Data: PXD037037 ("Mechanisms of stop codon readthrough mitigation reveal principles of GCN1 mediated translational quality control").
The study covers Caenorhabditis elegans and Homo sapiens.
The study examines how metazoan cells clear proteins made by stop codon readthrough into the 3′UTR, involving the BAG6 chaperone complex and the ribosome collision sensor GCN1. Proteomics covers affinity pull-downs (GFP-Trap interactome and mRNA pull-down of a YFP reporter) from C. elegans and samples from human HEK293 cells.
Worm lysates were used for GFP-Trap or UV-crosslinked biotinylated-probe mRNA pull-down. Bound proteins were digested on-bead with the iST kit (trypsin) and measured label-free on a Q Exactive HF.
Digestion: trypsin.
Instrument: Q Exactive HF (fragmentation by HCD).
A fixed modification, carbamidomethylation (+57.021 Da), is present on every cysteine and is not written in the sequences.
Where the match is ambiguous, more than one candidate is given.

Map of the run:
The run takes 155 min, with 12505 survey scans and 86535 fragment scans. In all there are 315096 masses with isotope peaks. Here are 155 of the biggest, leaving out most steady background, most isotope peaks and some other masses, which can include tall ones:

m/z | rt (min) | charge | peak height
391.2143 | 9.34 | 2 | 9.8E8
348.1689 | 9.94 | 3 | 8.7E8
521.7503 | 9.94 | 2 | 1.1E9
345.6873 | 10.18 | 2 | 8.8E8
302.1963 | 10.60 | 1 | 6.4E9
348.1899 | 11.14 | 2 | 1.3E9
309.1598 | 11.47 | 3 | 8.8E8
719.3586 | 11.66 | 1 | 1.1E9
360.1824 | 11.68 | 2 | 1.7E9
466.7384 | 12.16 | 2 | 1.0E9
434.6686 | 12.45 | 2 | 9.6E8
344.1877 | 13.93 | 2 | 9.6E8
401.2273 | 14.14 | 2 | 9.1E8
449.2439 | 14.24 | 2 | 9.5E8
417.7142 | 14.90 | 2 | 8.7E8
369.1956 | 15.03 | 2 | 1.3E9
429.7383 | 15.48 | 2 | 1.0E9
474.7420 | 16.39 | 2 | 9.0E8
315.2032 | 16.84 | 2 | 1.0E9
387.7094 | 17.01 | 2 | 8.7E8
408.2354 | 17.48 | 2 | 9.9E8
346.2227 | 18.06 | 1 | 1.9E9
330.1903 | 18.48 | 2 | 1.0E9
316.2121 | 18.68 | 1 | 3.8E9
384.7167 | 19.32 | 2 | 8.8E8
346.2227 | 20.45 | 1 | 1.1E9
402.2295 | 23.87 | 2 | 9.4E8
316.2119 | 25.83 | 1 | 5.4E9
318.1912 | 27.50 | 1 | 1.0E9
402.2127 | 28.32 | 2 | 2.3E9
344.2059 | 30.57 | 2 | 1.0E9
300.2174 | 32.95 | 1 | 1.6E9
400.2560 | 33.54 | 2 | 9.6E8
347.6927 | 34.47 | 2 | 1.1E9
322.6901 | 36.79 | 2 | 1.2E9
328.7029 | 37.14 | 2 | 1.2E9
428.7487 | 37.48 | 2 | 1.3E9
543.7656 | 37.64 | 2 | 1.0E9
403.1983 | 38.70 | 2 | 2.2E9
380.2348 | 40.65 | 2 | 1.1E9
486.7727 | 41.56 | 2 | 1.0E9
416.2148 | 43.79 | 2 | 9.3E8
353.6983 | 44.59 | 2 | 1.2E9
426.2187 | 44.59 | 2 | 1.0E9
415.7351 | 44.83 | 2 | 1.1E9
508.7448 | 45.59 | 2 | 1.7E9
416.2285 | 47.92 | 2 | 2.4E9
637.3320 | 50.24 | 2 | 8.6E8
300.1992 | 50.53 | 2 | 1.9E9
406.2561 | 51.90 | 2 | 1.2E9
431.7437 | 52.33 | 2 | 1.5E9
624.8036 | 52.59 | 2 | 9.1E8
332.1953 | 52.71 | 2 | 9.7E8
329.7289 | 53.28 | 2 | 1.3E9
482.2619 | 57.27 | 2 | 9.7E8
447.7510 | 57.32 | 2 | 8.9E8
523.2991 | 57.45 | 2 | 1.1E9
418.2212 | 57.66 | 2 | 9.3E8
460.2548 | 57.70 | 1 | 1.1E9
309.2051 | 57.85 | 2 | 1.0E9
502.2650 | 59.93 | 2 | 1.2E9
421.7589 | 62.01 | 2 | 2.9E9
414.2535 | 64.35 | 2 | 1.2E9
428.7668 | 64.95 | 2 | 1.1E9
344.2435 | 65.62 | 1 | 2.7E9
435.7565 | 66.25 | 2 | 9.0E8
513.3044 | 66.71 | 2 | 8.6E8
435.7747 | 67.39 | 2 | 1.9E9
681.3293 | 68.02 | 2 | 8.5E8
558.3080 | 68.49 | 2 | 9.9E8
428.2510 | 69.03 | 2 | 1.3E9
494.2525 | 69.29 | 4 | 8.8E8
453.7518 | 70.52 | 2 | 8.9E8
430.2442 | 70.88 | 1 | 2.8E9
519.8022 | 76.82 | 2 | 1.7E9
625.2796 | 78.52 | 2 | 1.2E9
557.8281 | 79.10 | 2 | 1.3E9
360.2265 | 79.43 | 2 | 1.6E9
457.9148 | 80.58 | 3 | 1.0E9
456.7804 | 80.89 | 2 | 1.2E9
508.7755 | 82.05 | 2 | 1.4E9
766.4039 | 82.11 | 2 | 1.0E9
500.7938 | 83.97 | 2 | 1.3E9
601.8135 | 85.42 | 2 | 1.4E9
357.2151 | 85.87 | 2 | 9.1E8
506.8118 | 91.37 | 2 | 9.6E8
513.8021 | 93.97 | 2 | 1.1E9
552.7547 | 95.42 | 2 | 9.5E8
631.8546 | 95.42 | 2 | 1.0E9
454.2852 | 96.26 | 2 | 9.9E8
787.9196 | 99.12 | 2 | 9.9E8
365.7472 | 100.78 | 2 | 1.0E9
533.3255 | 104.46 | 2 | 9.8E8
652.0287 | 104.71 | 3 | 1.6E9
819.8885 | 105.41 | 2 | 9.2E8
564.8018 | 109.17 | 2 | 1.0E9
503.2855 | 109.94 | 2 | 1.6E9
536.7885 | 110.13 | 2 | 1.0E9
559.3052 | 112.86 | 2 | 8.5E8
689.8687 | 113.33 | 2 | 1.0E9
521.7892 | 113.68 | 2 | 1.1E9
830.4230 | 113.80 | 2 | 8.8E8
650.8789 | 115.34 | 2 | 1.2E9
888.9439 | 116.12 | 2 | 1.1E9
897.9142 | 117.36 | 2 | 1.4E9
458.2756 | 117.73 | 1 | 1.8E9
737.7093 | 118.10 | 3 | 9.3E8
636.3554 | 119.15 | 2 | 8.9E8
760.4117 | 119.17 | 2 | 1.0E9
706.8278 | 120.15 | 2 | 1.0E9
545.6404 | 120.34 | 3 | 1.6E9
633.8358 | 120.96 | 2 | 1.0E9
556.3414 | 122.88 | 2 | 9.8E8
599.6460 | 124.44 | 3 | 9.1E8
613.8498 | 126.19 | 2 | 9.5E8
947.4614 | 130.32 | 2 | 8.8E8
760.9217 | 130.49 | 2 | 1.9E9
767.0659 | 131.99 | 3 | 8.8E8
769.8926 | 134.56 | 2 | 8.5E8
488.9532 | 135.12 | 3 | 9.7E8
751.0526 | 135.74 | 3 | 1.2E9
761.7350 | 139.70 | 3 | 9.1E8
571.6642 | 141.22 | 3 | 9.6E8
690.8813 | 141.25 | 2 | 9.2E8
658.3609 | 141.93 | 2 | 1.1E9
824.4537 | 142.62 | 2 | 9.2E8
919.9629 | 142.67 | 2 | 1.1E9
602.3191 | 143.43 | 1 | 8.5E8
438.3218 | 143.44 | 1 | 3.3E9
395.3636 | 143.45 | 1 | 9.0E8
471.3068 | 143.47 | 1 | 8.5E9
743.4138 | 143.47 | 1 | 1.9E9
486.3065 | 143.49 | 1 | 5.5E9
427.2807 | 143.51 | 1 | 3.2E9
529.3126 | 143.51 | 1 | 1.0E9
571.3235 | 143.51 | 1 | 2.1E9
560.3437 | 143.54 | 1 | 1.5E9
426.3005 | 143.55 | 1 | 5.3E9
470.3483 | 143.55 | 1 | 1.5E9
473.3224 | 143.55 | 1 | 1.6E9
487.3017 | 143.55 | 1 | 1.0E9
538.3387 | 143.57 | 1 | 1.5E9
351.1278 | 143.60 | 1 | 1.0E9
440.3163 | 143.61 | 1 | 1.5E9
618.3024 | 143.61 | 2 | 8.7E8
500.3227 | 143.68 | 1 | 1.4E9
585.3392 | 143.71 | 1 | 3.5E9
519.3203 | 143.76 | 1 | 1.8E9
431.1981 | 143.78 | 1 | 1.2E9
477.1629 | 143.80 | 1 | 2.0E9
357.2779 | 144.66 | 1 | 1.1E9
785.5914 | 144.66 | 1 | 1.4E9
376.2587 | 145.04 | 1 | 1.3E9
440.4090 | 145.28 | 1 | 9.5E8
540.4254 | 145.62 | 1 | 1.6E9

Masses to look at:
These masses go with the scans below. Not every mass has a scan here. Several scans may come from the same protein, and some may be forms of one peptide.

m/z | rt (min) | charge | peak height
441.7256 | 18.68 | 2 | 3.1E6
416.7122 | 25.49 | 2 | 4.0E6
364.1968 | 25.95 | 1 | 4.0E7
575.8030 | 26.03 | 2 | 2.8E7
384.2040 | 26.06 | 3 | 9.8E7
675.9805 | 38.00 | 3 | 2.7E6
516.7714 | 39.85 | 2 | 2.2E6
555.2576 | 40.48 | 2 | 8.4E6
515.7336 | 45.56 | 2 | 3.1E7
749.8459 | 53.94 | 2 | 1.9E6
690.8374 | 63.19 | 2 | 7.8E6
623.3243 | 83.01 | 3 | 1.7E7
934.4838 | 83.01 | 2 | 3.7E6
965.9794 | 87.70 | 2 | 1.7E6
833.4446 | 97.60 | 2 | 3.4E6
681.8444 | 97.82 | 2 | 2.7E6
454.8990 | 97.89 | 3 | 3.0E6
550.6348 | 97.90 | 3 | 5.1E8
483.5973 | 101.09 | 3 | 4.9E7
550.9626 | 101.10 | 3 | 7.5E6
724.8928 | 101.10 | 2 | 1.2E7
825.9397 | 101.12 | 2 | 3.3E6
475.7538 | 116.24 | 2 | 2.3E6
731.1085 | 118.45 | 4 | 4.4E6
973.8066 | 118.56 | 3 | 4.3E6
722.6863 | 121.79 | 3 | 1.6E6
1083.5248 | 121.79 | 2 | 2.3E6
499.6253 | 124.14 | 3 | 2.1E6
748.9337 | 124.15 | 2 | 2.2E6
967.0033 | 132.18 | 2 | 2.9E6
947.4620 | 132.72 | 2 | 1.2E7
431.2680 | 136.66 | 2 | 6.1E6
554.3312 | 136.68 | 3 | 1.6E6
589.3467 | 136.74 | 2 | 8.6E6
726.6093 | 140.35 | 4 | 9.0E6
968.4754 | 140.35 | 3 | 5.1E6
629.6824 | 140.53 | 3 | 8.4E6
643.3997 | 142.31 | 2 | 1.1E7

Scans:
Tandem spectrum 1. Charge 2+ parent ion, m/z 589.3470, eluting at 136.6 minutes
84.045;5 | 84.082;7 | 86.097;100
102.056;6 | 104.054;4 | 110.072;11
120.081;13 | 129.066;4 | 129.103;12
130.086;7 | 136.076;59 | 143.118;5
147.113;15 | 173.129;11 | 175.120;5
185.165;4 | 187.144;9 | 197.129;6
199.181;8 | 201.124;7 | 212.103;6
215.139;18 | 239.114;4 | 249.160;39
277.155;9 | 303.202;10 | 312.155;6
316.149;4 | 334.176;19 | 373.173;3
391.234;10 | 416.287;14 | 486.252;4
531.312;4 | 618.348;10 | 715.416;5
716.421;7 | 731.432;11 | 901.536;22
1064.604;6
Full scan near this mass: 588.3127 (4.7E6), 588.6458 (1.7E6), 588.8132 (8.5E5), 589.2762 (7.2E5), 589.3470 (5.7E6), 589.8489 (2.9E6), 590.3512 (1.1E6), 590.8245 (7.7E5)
Best match: IYGLLSDIGVK
Posterior probability: 0.99
Matched peaks:
84.082: imm(K-17)
86.097: imm(L/I)
129.103: y1-18
130.086: y1-17
136.076: imm(Y)
147.113: y1
173.129: internal-LS-28
201.124: internal-LS
249.160: a2
277.155: b2
303.202: y3
316.149: internal-LSD
334.176: b3
373.173: internal-SDIG
416.287: y4
531.312: y5
618.348: y6
731.432: y7
901.536: y9
1064.604: y10

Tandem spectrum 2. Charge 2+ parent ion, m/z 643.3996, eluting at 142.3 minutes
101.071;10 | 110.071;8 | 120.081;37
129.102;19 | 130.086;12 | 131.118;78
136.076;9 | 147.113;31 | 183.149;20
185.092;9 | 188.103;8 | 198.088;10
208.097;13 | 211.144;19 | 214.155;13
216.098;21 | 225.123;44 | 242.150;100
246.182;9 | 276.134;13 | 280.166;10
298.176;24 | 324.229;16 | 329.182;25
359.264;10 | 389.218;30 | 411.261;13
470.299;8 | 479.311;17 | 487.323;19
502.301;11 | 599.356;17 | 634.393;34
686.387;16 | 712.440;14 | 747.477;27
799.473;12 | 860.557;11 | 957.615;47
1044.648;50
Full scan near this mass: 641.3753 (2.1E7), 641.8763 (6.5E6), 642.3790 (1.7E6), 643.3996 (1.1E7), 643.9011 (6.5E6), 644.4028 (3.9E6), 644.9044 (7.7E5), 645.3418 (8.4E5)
Best match: IQSPLLFQLVK
Posterior probability: 0.99
Matched peaks:
101.071: imm(Q)
120.081: imm(F)
129.102: y1-18
130.086: y1-17
147.113: y1
183.149: internal-PL-28
185.092: internal-SP
188.103: internal-QS-28
198.088: internal-QS-18
211.144: internal-PL
214.155: a2
216.098: internal-QS
225.123: b2-17
242.150: b2
246.182: y2
276.134: internal-FQ
280.166: internal-SPL-18
298.176: internal-SPL
324.229: internal-PLL
329.182: b3
359.264: y3
389.218: internal-LFQ
411.261: internal-SPLL
470.299: y4-17
479.311: y8^2+
487.323: y4
502.301: internal-LLFQ
599.356: internal-PLLFQ
634.393: y5
712.440: internal-PLLFQL
747.477: y6
799.473: b7
860.557: y7
957.615: y8
1044.648: y9

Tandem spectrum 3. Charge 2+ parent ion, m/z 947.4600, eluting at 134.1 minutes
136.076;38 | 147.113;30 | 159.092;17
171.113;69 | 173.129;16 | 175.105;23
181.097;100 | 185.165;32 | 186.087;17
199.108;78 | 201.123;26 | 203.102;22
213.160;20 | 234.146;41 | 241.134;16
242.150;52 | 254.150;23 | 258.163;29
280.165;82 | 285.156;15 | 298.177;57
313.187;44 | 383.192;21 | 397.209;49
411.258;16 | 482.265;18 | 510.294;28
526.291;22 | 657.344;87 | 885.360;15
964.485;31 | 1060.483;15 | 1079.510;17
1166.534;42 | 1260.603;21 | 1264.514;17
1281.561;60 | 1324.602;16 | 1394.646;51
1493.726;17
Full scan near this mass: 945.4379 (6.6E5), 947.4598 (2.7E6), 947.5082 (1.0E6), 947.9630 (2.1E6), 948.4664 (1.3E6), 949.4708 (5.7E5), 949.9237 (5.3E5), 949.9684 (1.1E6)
Best match: WVGQVSLSTLEDAM[Oxidation]EGR
Posterior probability: 0.60
Matched peaks:
159.092: imm(W)
258.163: a2
657.344: b6
1060.483: y10-64
1260.603: y12-64
1324.602: y12

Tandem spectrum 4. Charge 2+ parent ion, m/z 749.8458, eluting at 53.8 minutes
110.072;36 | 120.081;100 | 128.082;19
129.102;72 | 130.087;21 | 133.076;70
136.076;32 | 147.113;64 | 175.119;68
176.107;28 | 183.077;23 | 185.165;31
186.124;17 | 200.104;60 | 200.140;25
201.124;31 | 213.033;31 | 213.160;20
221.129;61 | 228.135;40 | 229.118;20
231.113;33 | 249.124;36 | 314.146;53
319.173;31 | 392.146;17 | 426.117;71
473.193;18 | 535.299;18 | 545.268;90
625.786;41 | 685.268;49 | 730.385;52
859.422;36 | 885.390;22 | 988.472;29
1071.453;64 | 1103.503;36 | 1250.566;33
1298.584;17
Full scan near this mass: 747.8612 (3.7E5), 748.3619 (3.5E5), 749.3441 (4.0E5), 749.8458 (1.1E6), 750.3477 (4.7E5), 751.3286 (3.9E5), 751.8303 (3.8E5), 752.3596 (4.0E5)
Best match: FTFDEEGKPEGSR
Posterior probability: 0.99
Matched peaks:
120.081: imm(F)
175.119: y1
221.129: a2
231.113: b2-18
249.124: b2
319.173: y3
392.146: internal-FDE
545.268: y5
625.786: y11^2+
730.385: y7
859.422: y8
988.472: y9
1103.503: y10
1250.566: y11

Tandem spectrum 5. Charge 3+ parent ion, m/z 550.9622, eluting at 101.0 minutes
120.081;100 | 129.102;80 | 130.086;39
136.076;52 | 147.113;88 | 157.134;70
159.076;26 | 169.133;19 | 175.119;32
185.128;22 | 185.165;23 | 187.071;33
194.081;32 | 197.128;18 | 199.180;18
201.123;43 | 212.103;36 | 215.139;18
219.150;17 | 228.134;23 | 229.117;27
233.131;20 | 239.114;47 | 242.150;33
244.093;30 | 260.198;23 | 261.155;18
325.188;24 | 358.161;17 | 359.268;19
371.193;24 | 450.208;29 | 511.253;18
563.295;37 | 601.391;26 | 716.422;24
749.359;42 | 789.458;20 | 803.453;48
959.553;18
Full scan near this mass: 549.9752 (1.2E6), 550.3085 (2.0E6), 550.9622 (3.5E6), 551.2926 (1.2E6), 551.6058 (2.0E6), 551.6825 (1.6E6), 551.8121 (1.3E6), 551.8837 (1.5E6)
Best match: THPNIEGVSN[Deamidated]LEVIK
Posterior probability: 0.99
Matched peaks:
129.102: y1-18
130.086: y1-17
147.113: y1
239.114: b2
260.198: y2
325.188: internal-PNI
358.161: internal-N[Deamidated]LE
359.268: y3
450.208: b4
511.253: internal-PNIEG
563.295: b5
601.391: y5
716.422: y6
749.359: b7
803.453: y7
959.553: y9

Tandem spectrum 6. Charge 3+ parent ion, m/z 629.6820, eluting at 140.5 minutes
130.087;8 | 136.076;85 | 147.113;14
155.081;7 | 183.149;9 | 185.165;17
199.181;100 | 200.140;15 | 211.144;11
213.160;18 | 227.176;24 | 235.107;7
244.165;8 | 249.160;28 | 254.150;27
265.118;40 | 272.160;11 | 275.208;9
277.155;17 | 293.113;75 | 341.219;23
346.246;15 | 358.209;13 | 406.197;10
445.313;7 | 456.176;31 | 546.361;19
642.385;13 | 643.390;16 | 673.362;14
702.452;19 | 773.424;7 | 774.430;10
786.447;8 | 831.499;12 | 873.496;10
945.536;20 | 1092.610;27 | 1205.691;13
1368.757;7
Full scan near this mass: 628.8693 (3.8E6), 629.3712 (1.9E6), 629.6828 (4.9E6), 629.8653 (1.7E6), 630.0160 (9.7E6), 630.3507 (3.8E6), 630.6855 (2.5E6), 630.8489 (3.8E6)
Best match: LIYEYLFNEGVTVAKK
Posterior probability: 0.99
Matched peaks:
130.087: y1-17
136.076: imm(Y)
147.113: y1
199.181: a2
200.140: internal-AK
227.176: b2
249.160: internal-IY-28
254.150: internal-TVA-18
265.118: internal-YE-28
272.160: internal-TVA
275.208: y2
277.155: internal-IY
293.113: internal-YE
346.246: y3
406.197: internal-IYE
445.313: y4
456.176: internal-YEY
546.361: y5
702.452: y7
831.499: y8
945.536: y9
1092.610: y10
1205.691: y11
1368.757: y12

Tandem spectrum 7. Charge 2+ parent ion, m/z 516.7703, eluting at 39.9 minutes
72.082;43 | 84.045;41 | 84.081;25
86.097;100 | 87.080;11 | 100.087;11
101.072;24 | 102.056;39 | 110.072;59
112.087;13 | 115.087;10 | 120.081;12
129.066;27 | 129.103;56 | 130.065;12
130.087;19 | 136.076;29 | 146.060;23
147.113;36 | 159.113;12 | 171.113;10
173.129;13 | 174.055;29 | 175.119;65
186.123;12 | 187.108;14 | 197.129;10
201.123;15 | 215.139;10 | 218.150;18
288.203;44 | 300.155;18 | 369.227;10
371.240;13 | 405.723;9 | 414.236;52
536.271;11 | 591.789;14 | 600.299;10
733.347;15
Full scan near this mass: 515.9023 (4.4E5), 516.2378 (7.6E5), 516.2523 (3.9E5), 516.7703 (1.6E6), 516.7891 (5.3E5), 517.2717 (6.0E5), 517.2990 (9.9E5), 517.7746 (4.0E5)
Best match: LSVGTEEAAR
Posterior probability: 0.70
Matched peaks:
72.082: imm(V)
84.045: imm(E-18)
86.097: imm(L/I)
102.056: imm(E)
112.087: imm(R-17)
173.129: a2
175.119: y1
201.123: b2
733.347: y7

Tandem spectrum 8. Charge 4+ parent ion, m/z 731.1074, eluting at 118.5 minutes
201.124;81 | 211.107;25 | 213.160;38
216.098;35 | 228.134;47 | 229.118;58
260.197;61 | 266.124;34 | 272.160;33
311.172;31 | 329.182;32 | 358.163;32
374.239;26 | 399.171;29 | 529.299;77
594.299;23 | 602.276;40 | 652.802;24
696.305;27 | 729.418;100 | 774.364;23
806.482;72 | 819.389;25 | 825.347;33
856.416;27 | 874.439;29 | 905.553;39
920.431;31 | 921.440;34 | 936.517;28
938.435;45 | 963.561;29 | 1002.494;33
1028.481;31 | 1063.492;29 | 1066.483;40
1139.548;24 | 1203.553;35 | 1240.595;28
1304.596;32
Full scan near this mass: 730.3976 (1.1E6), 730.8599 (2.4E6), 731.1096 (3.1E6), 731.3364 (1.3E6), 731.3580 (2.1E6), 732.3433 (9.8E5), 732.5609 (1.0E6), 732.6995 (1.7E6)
Best match: SALNTIGHASQTTGYITHQIECEM[Oxidation]LK isolated at M+2
Posterior probability: 0.90
Matched peaks:
260.197: y2
266.124: internal-GHA
272.160: b3
311.172: internal-LNT-18
329.182: internal-LNT
602.276: y9^2+
652.802: y10^2+
696.305: y5
819.389: y13^2+
825.347: y6
874.439: y7-64
920.431: y15^2+
938.435: y7
1002.494: y8-64
1063.492: y18^2+
1066.483: y8
1139.548: y9-64
1203.553: y9
1240.595: y10-64
1304.596: y10

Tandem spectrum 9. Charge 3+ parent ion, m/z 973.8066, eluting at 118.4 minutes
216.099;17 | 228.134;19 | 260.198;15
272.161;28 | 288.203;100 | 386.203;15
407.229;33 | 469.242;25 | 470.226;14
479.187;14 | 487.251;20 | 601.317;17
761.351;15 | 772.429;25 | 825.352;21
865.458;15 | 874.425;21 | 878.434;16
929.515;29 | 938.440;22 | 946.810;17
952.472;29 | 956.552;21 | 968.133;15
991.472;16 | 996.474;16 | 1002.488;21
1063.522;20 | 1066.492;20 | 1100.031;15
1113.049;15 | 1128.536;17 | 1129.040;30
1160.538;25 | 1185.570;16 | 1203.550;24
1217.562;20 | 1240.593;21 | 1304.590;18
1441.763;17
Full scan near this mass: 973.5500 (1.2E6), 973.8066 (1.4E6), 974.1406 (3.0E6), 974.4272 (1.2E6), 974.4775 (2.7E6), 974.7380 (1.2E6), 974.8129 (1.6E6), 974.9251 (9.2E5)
Best match: SALNTIGHASQTTGYITHQIECEM[Oxidation]LK
Posterior probability: 0.99
Matched peaks:
216.099: internal-NT
228.134: internal-LN
260.198: y2
272.161: b3
386.203: b4
407.229: y3
469.242: b5-18
470.226: b5-17
487.251: b5
761.351: y6-64
825.352: y6
865.458: b9
938.440: y7
952.472: b10
968.133: precursor-17^3+
991.472: b19^2+
1002.488: y8-64
1063.522: b11-17
1066.492: y8
1128.536: y20-64^2+
1129.040: y20-64^2+ 13C
1160.538: y20^2+
1203.550: y9
1240.593: y10-64
1304.590: y10

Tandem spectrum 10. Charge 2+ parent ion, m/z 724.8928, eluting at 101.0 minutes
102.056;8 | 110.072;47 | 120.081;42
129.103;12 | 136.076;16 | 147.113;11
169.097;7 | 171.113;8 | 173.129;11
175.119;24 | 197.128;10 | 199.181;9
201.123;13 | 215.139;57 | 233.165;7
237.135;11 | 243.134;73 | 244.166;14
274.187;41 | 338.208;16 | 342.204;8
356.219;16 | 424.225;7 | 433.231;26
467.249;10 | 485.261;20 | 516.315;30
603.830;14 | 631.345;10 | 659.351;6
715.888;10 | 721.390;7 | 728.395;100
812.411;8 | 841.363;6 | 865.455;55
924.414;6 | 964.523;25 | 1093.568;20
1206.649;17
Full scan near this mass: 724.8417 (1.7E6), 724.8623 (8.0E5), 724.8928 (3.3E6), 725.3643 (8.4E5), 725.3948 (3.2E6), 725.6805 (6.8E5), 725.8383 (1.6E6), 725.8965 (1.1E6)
Best match: EILEVHPDIEVR
Posterior probability: 0.99
Matched peaks:
102.056: a1
110.072: imm(H)
175.119: y1
215.139: a2
237.135: internal-VH
243.134: b2
274.187: y2
338.208: b3-18
342.204: internal-LEV
356.219: b3
424.225: y7-18^2+
433.231: y7^2+
467.249: b4-18
485.261: b4
516.315: y4
603.830: y10^2+
631.345: y5
715.888: precursor-18^2+
721.390: b6
728.395: y6
865.455: y7
964.523: y8
1093.568: y9
1206.649: y10

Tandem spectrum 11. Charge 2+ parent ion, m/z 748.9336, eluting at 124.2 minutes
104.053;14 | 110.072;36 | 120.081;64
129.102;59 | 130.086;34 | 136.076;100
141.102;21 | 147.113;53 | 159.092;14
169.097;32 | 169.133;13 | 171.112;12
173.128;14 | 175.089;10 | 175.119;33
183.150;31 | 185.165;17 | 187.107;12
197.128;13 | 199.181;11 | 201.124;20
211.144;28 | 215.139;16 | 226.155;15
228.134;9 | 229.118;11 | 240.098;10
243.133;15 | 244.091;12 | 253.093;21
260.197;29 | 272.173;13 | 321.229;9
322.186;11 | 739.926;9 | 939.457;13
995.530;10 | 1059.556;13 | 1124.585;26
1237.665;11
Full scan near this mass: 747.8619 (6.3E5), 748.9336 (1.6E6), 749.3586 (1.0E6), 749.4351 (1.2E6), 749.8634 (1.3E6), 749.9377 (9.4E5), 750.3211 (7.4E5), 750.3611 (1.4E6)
Best match: KPLVEEDALEILK
Posterior probability: 0.99
Matched peaks:
129.102: y1-18
130.086: y1-17
147.113: y1
226.155: b2
260.197: y2
321.229: b3-18
739.926: precursor-18^2+
1059.556: y9
1124.585: b10
1237.665: b11

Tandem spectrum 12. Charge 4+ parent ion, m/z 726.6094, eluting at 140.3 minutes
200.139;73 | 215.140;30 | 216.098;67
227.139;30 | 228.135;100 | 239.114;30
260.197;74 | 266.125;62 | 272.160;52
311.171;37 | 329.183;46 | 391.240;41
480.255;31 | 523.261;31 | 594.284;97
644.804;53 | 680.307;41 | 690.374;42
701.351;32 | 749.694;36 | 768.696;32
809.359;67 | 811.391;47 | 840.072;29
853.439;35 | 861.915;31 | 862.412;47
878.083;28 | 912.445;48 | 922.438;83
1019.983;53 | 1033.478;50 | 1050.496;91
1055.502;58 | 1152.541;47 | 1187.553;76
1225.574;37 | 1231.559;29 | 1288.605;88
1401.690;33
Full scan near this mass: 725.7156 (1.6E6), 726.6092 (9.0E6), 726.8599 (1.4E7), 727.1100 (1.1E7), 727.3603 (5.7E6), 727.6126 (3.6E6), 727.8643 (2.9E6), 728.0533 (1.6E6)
Against scan 9, this peptide measures about 15.99 Da lighter. Shared peaks include scan 9's b3 and y2. Shifted by that mass: scan 9's y3 to 391.240, y6 to 809.359, y7 to 922.438, y8 to 1050.496, y9 to 1187.553.
Best match: SALNTIGHASQTTGYITHQIECEMLK
Posterior probability: 0.99
Matched peaks:
200.139: internal-LN-28
215.140: internal-TI
216.098: internal-NT
228.135: internal-LN
239.114: internal-TH
260.197: y2
266.125: internal-HQ
272.160: b3
311.171: internal-LNT-18
329.183: internal-LNT
391.240: y3
480.255: internal-ITHQ
594.284: y9^2+
644.804: y10^2+
680.307: y5
701.351: y11^2+
749.694: y19^3+
768.696: y20^3+
809.359: y6
811.391: y13^2+
840.072: y22^3+
861.915: y14^2+
862.412: y14^2+ 13C
878.083: y23^3+
912.445: y15^2+
922.438: y7
1019.983: y17^2+
1033.478: y8-17
1050.496: y8
1055.502: y18^2+
1152.541: y20^2+
1187.553: y9
1288.605: y10
1401.690: y11

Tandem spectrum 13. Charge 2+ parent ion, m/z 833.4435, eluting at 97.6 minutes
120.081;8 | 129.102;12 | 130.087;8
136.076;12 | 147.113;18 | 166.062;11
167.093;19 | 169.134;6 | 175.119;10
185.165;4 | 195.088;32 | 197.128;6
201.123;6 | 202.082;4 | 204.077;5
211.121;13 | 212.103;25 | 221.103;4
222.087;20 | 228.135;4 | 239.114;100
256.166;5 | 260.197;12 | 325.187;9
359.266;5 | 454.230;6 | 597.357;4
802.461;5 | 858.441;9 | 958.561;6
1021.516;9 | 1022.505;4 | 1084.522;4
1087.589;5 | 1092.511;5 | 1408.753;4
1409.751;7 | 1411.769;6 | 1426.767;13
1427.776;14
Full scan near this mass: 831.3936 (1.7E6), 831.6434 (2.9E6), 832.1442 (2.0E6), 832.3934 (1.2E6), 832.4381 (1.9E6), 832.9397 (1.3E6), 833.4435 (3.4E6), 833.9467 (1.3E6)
Compared with scan 5, the neutral mass is about 15.01 Da heavier. Recurring here: scan 5's b2, y1, y2 and y3.
Best match: THP[Oxidation]NIEGVSNLEVIK
Posterior probability: 0.70
Matched peaks:
129.102: y1-18
130.087: y1-17
147.113: y1
202.082: internal-SN
211.121: a2
221.103: b2-18
228.135: internal-NI
239.114: b2
260.197: y2
359.266: y3
802.461: y7
958.561: y9
1427.776: y13

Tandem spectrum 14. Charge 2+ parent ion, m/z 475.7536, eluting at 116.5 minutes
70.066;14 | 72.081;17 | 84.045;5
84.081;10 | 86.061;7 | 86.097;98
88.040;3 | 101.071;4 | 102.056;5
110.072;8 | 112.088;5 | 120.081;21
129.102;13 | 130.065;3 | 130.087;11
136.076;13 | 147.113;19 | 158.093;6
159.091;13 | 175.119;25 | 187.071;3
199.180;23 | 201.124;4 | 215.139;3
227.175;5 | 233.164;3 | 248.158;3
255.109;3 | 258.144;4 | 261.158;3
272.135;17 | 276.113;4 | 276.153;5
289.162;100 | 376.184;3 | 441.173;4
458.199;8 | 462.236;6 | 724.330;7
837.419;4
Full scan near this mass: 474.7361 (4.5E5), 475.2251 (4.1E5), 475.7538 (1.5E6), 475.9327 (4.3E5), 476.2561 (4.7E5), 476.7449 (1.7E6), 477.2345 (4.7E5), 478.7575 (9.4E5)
Best match: ILFDWEK
Posterior probability: 0.98
Matched peaks:
84.045: imm(E-18)
84.081: imm(K-17)
86.097: imm(L/I)
88.040: imm(D)
102.056: imm(E)
120.081: imm(F)
129.102: y1-18
130.087: y1-17
147.113: y1
159.091: imm(W)
199.180: a2
227.175: b2
233.164: internal-LF-28
258.144: y2-18
261.158: internal-LF
276.153: y2
376.184: internal-LFD
462.236: y3
724.330: y5
837.419: y6

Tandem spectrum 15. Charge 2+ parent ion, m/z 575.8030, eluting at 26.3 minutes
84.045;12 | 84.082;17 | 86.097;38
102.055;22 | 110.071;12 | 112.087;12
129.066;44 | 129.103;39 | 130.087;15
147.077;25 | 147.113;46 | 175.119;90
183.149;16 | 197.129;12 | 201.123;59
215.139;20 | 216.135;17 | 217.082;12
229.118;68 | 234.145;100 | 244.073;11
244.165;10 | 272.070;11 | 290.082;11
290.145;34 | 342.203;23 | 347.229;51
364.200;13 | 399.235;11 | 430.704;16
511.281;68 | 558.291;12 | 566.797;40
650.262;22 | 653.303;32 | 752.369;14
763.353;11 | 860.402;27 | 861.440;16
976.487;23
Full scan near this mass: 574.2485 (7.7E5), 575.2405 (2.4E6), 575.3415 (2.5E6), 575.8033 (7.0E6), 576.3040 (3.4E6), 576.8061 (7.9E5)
Best match: EIRVPHEDR
Posterior probability: 0.99
Matched peaks:
84.045: imm(E-18)
86.097: imm(L/I)
102.055: a1
110.071: imm(H)
112.087: imm(R-17)
175.119: y1
215.139: a2
290.145: y2
399.235: b3
511.281: y8^2+
566.797: precursor-18^2+
653.303: y5
752.369: y6
976.487: b8

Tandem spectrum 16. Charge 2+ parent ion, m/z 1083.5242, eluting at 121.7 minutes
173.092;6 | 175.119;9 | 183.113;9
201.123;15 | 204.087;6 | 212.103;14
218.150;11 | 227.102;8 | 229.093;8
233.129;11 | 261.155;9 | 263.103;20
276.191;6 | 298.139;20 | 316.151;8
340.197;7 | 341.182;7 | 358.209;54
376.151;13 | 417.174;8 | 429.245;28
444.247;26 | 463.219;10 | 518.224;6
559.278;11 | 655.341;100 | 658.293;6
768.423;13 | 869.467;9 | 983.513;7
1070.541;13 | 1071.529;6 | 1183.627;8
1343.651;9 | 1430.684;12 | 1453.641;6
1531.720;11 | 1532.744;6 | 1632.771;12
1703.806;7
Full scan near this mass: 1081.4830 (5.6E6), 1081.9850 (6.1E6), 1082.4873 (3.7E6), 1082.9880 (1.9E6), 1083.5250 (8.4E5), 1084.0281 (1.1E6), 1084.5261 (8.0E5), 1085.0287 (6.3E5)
Best match: FDVTATTSCISNTLPEAPNK
Posterior probability: 0.99
Matched peaks:
173.092: internal-TA
183.113: internal-VT-18
201.123: internal-VT
212.103: internal-PN
227.102: internal-PE
261.155: y2
263.103: b2
298.139: internal-PEA
316.151: internal-DVT
340.197: y3-18
341.182: y3-17
358.209: y3
429.245: y4
463.219: b4
655.341: y6
768.423: y7
869.467: y8
983.513: y9
1070.541: y10
1183.627: y11
1343.651: y12
1430.684: y13
1531.720: y14
1632.771: y15
1703.806: y16

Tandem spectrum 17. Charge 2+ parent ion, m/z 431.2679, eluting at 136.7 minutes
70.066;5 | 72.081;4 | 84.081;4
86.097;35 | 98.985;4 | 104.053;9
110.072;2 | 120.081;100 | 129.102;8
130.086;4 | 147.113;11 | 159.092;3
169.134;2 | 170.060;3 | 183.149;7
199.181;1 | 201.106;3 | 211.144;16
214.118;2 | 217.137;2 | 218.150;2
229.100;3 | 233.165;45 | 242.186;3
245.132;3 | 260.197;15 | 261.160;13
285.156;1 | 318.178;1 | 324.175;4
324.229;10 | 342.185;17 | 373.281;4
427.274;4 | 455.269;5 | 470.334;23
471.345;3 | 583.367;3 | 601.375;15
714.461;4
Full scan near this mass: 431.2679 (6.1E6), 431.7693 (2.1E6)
Best match: FLMPLLK
Posterior probability: 0.99
Matched peaks:
70.066: imm(P)
84.081: imm(K-17)
86.097: imm(L/I)
104.053: imm(M)
120.081: imm(F)
129.102: y1-18
130.086: y1-17
147.113: y1
183.149: internal-PL-28
201.106: internal-MP-28
211.144: internal-PL
217.137: internal-LM-28
229.100: internal-MP
233.165: a2
242.186: y2-18
245.132: internal-LM
260.197: y2
261.160: b2
324.229: internal-PLL
342.185: internal-LMP
373.281: y3
455.269: internal-LMPL
470.334: y4
601.375: y5
714.461: y6

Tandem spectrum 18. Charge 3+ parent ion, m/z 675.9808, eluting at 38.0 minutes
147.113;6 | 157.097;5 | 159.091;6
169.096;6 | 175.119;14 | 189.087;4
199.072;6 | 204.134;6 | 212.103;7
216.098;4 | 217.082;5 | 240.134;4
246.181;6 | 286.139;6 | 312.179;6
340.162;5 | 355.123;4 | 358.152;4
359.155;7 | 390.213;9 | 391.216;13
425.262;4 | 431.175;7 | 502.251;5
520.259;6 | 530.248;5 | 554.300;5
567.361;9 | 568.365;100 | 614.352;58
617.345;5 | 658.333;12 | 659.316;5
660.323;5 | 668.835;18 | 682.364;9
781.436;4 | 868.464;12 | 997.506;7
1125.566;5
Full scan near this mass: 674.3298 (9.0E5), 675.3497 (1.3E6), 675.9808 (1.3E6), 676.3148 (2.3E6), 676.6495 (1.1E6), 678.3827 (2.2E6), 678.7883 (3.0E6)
Best match: ESSSQGNPNQESVQELHR
Posterior probability: 0.99
Matched peaks:
175.119: y1
189.087: a2
199.072: b2-18
217.082: b2
312.179: y2
340.162: internal-PNQ
391.216: y6^2+
425.262: y3
554.300: y4
660.323: y11-17^2+
668.835: y11^2+
682.364: y5
781.436: y6
868.464: y7
997.506: y8
1125.566: y9

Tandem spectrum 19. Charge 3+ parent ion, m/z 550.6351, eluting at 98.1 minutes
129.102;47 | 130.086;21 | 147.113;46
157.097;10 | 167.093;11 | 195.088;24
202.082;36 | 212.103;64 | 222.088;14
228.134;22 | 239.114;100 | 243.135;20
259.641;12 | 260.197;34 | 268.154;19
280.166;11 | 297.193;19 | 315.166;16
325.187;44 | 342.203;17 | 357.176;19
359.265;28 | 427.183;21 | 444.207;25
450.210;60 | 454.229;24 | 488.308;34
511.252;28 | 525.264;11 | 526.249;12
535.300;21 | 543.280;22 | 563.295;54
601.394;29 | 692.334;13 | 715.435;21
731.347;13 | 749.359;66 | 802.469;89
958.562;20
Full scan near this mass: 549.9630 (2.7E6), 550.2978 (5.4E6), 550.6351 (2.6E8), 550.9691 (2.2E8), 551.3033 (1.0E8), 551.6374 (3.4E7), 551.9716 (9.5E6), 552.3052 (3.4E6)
Against scan 5, the neutral mass is about 0.98 Da lighter. Recurring here: scan 5's b2, b4, b5, b7, y1, y2, y3 and y5. Moved by the same mass: that scan's y6 to 715.435, y7 to 802.469, y9 to 958.562.
Best match: THPNIEGVSNLEVIK
Posterior probability: 0.99
Matched peaks:
129.102: y1-18
130.086: y1-17
147.113: y1
157.097: internal-GV
202.082: internal-SN
212.103: internal-PN
228.134: internal-NI
239.114: b2
243.135: internal-IE
260.197: y2
315.166: internal-SNL
325.187: internal-PNI
342.203: internal-LEV
357.176: internal-NIE
359.265: y3
444.207: internal-SNLE
450.210: b4
454.229: internal-PNIE
488.308: y4
511.252: internal-PNIEG
535.300: y10-18^2+
563.295: b5
601.394: y5
692.334: b6
715.435: y6
731.347: b7-18
749.359: b7
802.469: y7
958.562: y9

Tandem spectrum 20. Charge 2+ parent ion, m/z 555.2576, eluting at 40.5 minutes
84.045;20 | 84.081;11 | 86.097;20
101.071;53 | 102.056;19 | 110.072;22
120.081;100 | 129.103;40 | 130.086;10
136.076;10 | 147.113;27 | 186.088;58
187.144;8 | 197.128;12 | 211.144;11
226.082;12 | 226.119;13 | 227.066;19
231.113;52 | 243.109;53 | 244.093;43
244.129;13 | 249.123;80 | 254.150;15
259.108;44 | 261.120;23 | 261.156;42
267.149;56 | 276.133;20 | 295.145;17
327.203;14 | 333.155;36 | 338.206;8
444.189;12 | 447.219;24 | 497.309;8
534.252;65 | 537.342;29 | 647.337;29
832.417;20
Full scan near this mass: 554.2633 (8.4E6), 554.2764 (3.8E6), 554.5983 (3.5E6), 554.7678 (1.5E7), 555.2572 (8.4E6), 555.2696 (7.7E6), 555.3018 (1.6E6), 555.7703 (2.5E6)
Best match: unassigned

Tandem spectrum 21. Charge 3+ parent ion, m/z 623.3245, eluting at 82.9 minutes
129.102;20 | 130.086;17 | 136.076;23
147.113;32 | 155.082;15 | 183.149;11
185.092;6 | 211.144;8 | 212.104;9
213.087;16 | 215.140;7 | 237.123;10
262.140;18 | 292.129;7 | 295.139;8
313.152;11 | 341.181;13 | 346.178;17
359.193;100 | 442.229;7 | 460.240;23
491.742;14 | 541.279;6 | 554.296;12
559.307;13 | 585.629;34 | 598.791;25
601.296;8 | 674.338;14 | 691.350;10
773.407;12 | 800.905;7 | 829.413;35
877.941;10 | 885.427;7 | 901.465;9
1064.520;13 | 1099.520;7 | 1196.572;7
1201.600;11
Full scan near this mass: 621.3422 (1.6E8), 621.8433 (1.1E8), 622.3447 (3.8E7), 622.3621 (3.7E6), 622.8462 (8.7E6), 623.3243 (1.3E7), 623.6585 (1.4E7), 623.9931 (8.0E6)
Best match: IPGGTIQHYQVDVTPDK
Posterior probability: 0.99
Matched peaks:
129.102: y1-18
130.086: y1-17
136.076: imm(Y)
147.113: y1
155.082: internal-PG
183.149: a2
185.092: internal-PD-28
211.144: b2
212.104: internal-PGG
213.087: internal-PD
215.140: internal-TI
262.140: y2
292.129: internal-YQ
313.152: internal-PGGT
341.181: y3-18
359.193: y3
442.229: y4-18
460.240: y4
554.296: internal-PGGTIQ
559.307: y5
585.629: y16^3+
601.296: y10^2+
674.338: y6
773.407: y7
800.905: y14^2+
829.413: y15^2+
877.941: y16^2+
901.465: y8
1064.520: y9

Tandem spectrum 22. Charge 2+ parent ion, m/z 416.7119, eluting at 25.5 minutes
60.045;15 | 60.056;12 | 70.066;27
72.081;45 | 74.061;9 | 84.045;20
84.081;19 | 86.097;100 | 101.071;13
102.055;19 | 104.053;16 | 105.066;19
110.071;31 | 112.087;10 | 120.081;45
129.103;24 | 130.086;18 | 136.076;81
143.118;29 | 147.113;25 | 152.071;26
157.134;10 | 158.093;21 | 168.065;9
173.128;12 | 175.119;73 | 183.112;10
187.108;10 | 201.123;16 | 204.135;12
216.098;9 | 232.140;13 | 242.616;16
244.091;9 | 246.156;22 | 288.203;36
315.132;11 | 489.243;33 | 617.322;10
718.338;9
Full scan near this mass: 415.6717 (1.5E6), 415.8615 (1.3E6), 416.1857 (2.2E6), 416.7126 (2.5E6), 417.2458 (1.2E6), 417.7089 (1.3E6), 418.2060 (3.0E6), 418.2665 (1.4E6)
Best match: SQDVDLR
Posterior probability: 0.30
Matched peaks:
60.045: a1
72.081: imm(V)
84.045: imm(Q-17)
86.097: imm(L/I)
101.071: imm(Q)
112.087: imm(R-17)
158.093: y1-17
175.119: y1
216.098: b2
288.203: y2
617.322: y5

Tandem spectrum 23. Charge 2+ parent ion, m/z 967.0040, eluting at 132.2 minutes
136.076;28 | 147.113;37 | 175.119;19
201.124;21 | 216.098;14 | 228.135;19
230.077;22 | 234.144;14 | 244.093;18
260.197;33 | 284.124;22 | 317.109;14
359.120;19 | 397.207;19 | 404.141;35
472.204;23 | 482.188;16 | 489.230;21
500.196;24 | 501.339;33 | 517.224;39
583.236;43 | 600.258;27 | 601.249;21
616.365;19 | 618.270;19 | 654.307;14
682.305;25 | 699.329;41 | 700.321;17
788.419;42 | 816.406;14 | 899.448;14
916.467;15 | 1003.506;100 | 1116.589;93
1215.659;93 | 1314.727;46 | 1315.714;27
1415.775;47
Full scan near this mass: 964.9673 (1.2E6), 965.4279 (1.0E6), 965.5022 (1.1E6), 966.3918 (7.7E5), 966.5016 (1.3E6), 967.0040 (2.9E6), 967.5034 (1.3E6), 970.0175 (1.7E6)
Best match: SSDNLTVVISQGDDQILK isolated at M+1
Posterior probability: 0.99
Matched peaks:
147.113: y1
201.124: internal-TV
216.098: internal-SQ
228.135: internal-NL
230.077: internal-DN
244.093: internal-DQ
260.197: y2
317.109: internal-SDN
359.120: internal-DDQ
404.141: b4
472.204: internal-DDQI
489.230: a5
500.196: b5-17
501.339: y4
517.224: b5
600.258: b6-18
601.249: b6-17
616.365: y5
618.270: b6
699.329: b7-18
700.321: b7-17
788.419: y7
816.406: b8
899.448: y8-17
916.467: y8
1003.506: y9
1116.589: y10
1215.659: y11
1314.727: y12
1415.775: y13

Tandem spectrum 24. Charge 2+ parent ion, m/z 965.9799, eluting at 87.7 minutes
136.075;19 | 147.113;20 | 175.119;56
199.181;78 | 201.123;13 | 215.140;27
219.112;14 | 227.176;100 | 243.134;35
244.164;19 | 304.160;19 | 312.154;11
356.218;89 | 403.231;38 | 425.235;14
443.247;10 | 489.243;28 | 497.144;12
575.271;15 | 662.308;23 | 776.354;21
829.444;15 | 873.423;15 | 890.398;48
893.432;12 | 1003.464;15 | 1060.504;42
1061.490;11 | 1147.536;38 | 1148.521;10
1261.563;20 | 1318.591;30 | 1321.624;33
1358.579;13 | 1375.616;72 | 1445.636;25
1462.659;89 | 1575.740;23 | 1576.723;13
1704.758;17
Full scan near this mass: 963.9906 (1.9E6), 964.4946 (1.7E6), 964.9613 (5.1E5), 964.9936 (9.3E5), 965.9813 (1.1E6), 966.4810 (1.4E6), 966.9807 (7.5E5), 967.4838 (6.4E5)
Best match: ILELSGGNSGINNSGDVER
Posterior probability: 0.99
Matched peaks:
175.119: y1
199.181: a2
201.123: internal-LS
215.140: internal-LE-28
227.176: b2
243.134: internal-LE
304.160: y2
356.218: b3
403.231: y3
443.247: internal-LELS
575.271: y5
662.308: y6
776.354: y7
890.398: y8
1003.464: y9
1060.504: y10
1147.536: y11
1261.563: y12
1318.591: y13
1358.579: y14-17
1375.616: y14
1445.636: y15-17
1462.659: y15
1575.740: y16
1704.758: y17

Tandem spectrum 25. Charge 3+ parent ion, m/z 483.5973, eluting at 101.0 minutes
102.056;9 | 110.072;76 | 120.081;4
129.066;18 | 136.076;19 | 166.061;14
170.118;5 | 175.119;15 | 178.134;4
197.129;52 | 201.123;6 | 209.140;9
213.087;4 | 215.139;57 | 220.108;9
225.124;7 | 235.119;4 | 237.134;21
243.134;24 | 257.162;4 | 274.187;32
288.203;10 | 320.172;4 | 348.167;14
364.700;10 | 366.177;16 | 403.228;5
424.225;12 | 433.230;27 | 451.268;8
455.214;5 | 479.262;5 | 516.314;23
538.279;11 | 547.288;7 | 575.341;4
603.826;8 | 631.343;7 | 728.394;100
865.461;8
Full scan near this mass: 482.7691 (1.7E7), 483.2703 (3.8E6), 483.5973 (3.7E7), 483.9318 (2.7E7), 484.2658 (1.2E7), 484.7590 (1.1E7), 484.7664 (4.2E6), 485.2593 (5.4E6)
Same neutral mass as scan 10, in a different charge state and at about the same time. Shared peaks include that scan's y1, y2, y4, y5, y6, y7, y7^2+ and y10^2+.
Best match: EILEVHPDIEVR
Posterior probability: 0.99
Matched peaks:
102.056: a1
110.072: imm(H)
175.119: y1
209.140: internal-VH-28
213.087: internal-PD
215.139: a2
225.124: b2-18
235.119: internal-HP
237.134: internal-VH
243.134: b2
257.162: y2-17
274.187: y2
348.167: internal-EVH-18
364.700: y6^2+
366.177: internal-EVH
403.228: y3
424.225: y7-18^2+
433.230: y7^2+
455.214: internal-PDIE
479.262: internal-LEVH
516.314: y4
538.279: y9-18^2+
547.288: y9^2+
603.826: y10^2+
631.343: y5
728.394: y6
865.461: y7

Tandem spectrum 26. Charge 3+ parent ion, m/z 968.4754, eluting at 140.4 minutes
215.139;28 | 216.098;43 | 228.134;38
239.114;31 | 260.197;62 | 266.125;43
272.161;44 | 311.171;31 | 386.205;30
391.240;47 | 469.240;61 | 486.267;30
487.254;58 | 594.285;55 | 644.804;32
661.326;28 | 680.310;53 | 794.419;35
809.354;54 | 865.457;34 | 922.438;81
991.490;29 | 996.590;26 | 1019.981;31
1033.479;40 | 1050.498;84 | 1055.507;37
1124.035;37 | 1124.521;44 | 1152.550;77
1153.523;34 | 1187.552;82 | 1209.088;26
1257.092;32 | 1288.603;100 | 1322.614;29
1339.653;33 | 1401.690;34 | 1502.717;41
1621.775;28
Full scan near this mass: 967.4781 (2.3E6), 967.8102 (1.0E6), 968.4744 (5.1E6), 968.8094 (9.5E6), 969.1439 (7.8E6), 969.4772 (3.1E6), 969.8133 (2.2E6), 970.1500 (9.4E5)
The same neutral mass as scan 12, at another charge and at about the same time. Recurring here: scan 12's y9, y9^2+, y10, y10^2+, y11, y17^2+, y18^2+ and y20^2+.
Best match: SALNTIGHASQTTGYITHQIECEMLK
Posterior probability: 0.99
Matched peaks:
215.139: internal-TI
216.098: internal-NT
228.134: internal-LN
239.114: internal-TH
260.197: y2
266.125: internal-HQ
272.161: b3
386.205: b4
391.240: y3
469.240: b5-18
487.254: b5
594.285: y9^2+
644.804: y10^2+
661.326: b14-18^2+
680.310: y5
794.419: b8
809.354: y6
865.457: b9
922.438: y7
991.490: b19^2+
1019.981: y17^2+
1033.479: y8-17
1050.498: y8
1055.507: y18^2+
1124.035: y19^2+
1152.550: y20^2+
1187.552: y9
1209.088: y21^2+
1257.092: b23^2+
1288.603: y10
1322.614: b24^2+
1339.653: b14
1401.690: y11
1502.717: b15
1621.775: y13

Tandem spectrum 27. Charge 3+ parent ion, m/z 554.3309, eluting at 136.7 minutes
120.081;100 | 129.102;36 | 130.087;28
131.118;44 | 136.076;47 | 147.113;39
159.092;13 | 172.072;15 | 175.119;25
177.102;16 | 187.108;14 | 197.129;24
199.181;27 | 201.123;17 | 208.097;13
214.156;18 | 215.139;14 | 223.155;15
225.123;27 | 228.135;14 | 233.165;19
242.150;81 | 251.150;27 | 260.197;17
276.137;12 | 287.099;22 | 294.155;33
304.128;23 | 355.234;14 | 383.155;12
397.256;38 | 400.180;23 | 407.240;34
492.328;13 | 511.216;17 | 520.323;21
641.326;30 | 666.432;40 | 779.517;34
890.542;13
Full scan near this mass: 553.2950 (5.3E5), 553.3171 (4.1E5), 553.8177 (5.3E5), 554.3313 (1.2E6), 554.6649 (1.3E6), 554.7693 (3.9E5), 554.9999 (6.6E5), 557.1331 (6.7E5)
Best match: LQINGDIQLIGVHIK
Posterior probability: 0.99
Matched peaks:
129.102: y1-18
130.087: y1-17
147.113: y1
214.156: a2
225.123: b2-17
242.150: b2
260.197: y2
287.099: internal-NGD
294.155: internal-GVH
355.234: b3
397.256: y3
400.180: internal-INGD
407.240: internal-IGVH
641.326: b6
666.432: y6
779.517: y7
890.542: y8-17

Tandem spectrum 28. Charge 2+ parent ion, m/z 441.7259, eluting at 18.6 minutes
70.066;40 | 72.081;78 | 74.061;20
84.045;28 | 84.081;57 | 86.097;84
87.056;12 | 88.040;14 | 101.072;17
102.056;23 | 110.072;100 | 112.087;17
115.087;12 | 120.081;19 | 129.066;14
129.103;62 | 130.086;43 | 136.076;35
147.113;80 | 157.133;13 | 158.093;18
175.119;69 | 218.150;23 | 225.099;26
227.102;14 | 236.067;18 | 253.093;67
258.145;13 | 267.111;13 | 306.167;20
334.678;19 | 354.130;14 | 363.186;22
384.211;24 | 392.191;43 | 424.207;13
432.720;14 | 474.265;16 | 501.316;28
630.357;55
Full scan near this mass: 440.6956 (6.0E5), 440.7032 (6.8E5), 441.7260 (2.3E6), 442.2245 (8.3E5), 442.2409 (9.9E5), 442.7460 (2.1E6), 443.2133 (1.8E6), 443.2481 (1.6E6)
Best match: DHEVNIR
Posterior probability: 0.95
Matched peaks:
72.081: imm(V)
84.045: imm(E-18)
86.097: imm(L/I)
87.056: imm(N)
88.040: a1
102.056: imm(E)
110.072: imm(H)
112.087: imm(R-17)
158.093: y1-17
175.119: y1
225.099: a2
253.093: b2
267.111: internal-HE
384.211: y6^2+
432.720: precursor-18^2+
501.316: y4
630.357: y5

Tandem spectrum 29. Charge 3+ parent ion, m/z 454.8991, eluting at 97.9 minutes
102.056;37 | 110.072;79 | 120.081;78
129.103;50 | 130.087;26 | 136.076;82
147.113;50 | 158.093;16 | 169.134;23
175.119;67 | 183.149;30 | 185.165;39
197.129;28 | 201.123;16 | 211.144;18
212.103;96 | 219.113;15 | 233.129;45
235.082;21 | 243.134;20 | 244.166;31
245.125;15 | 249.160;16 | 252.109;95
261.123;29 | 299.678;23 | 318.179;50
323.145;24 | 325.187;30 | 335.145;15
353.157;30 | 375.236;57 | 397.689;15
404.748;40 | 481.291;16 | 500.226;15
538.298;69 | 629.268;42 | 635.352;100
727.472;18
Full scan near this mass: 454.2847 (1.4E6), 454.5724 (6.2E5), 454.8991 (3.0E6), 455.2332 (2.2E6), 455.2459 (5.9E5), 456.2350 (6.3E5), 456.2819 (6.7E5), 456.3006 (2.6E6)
Best match: NHTFEVPYLSR
Posterior probability: 0.99
Matched peaks:
102.056: imm(E)
110.072: imm(H)
120.081: imm(F)
136.076: imm(Y)
158.093: y1-17
169.134: internal-VP-28
175.119: y1
197.129: internal-VP
201.123: internal-LS
233.129: internal-PY-28
235.082: b2-17
245.125: y2-17
252.109: b2
261.123: internal-PY
318.179: y5^2+
335.145: b3-18
353.157: b3
375.236: y3
500.226: b4
538.298: y4
629.268: b5
635.352: y5

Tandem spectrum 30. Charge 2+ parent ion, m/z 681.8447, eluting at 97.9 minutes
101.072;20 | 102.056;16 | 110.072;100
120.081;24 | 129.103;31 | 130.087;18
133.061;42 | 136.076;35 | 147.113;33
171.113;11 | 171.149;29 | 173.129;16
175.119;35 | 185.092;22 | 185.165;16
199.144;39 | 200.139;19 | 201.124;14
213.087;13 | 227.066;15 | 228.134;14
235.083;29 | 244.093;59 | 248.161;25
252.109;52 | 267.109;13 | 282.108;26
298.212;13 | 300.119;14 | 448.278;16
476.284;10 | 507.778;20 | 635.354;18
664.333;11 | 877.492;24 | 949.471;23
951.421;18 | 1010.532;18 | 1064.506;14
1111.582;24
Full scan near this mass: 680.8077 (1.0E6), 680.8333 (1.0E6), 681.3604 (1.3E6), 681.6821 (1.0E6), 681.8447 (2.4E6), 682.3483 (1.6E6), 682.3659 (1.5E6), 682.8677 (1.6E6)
Same neutral mass as scan 29, at another charge and at about the same time. The peaks in common include that scan's b2, y1 and y5.
Best match: NHTFEVPYLSR
Posterior probability: 0.90
Matched peaks:
102.056: imm(E)
110.072: imm(H)
120.081: imm(F)
136.076: imm(Y)
175.119: y1
235.083: b2-17
252.109: b2
635.354: y5
1010.532: y8
1111.582: y9

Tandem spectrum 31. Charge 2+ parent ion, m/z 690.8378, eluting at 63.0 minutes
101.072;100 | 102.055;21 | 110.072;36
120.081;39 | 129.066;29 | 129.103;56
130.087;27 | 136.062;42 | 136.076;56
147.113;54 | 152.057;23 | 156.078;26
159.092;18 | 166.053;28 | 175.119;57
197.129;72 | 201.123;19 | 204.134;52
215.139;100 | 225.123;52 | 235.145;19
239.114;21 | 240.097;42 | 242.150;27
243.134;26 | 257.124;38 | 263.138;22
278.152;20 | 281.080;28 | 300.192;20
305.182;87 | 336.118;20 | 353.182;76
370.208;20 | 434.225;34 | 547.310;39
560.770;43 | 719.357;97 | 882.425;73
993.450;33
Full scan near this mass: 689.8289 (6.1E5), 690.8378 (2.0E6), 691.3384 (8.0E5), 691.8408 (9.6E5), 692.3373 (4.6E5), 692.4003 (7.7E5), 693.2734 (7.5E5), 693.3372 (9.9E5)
Best match: ELQQYGDLETGK
Posterior probability: 0.99
Matched peaks:
101.072: imm(Q)
102.055: a1
129.103: y1-18
130.087: y1-17
136.076: imm(Y)
147.113: y1
204.134: y2
215.139: a2
225.123: b2-18
242.150: internal-LQ
243.134: b2
257.124: internal-QQ
305.182: y3
336.118: internal-YGD
353.182: b3-18
370.208: internal-LQQ
434.225: y4
547.310: y5
560.770: y10-18^2+
719.357: y7
882.425: y8
993.450: y9-17

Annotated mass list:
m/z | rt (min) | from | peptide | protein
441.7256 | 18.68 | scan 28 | DHEVNIR | capg-1
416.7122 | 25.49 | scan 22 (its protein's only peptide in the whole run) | SQDVDLR (only a guess) | VWFA domain-containing protein (Q21816), if the peptide is right (rests on one peptide)
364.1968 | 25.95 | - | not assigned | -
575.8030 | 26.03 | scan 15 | EIRVPHEDR | rps-10
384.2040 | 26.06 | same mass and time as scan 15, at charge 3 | EIRVPHEDR | rps-10
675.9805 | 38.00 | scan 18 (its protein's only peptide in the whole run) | ESSSQGNPNQESVQELHR | Non-structural maintenance of chromosomes element 4 (O45367) (rests on one peptide)
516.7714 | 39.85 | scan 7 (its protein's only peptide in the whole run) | LSVGTEEAAR (uncertain) | L antigen family member 3 (Q21019), if the peptide is right (rests on one peptide)
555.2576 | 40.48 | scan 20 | not assigned | -
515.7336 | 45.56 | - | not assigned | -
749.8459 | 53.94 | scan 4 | FTFDEEGKPEGSR | mrps-9
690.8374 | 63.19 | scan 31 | ELQQYGDLETGK | Glycosyl hydrolase family 63 C-terminal domain-containing protein (Q21662)
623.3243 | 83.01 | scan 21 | IPGGTIQHYQVDVTPDK | alg-1
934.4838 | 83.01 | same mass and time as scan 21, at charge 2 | IPGGTIQHYQVDVTPDK | alg-1
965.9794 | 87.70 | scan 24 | ILELSGGNSGINNSGDVER | nrd-1
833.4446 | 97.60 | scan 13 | THP[Oxidation]NIEGVSNLEVIK (uncertain) | rps-10, if the peptide is right
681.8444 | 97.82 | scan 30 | NHTFEVPYLSR | C53D6.7
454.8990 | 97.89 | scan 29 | NHTFEVPYLSR | C53D6.7
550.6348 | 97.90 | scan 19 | THPNIEGVSNLEVIK | rps-10
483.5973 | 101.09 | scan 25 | EILEVHPDIEVR | stdh-1
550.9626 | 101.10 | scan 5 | THPNIEGVSN[Deamidated]LEVIK | rps-10
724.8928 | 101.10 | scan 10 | EILEVHPDIEVR | stdh-1
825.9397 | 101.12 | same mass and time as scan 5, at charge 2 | THPNIEGVSN[Deamidated]LEVIK | rps-10
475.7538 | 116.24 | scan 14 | ILFDWEK | lars-2
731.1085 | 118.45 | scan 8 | SALNTIGHASQTTGYITHQIECEM[Oxidation]LK isolated at M+2 | stdh-1
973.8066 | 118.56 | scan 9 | SALNTIGHASQTTGYITHQIECEM[Oxidation]LK | stdh-1
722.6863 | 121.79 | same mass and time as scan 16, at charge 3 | FDVTATTSCISNTLPEAPNK | mrps-9
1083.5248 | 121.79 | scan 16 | FDVTATTSCISNTLPEAPNK | mrps-9
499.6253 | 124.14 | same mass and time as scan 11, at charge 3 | KPLVEEDALEILK | capg-1
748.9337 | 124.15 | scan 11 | KPLVEEDALEILK | capg-1
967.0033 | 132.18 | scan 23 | SSDNLTVVISQGDDQILK isolated at M+1 | Glycosyl hydrolase family 63 C-terminal domain-containing protein (Q21662)
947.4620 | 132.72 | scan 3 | WVGQVSLSTLEDAM[Oxidation]EGR (uncertain) | alg-1, if the peptide is right
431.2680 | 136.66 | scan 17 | FLMPLLK | nrd-1
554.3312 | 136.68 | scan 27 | LQINGDIQLIGVHIK | C53D6.7
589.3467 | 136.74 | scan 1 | IYGLLSDIGVK | mrps-9
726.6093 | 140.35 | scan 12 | SALNTIGHASQTTGYITHQIECEMLK | stdh-1
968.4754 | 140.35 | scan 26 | SALNTIGHASQTTGYITHQIECEMLK | stdh-1
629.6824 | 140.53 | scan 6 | LIYEYLFNEGVTVAKK | rps-10
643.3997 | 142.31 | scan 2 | IQSPLLFQLVK | Glycosyl hydrolase family 63 C-terminal domain-containing protein (Q21662)

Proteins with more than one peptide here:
- Scans 1, 4 and 16: 3 peptides of Small ribosomal subunit protein uS9m (mrps-9, P34388). These scans cover residues 113-125, 133-143 and 306-325 of its 392 residues.
- Scans 2, 23 and 31: 3 peptides of Glycosyl hydrolase family 63 C-terminal domain-containing protein (CELE_R03E9.2, Q21662). These scans cover residues 187-204, 360-370 and 478-489 of its 619 residues.
- Scans 5, 6, 15 and 19: 3 peptides of Plectin/eS10 N-terminal domain-containing protein (rps-10, O01869). These scans cover residues 10-25, 31-45 and 98-106 of its 149 residues. Scan 13 may belong here too.
- Scans 8, 9, 10, 12, 25 and 26: 2 peptides of Putative steroid dehydrogenase 1 (stdh-1, Q17703). These scans cover residues 90-101 and 258-283 of its 314 residues.
- Scans 11 and 28: 2 peptides of Condensin complex subunit capg-1 (capg-1, G5EFJ4). These scans cover residues 350-356 and 1102-1114 of its 1153 residues.
- Scans 17 and 24: 2 peptides of CID domain-containing protein (nrd-1, O01864). These scans cover residues 95-101 and 474-492 of its 988 residues.
- Scans 27, 29 and 30: 2 peptides of Galectin (C53D6.7, Q18813). These scans cover residues 28-38 and 297-311 of its 311 residues.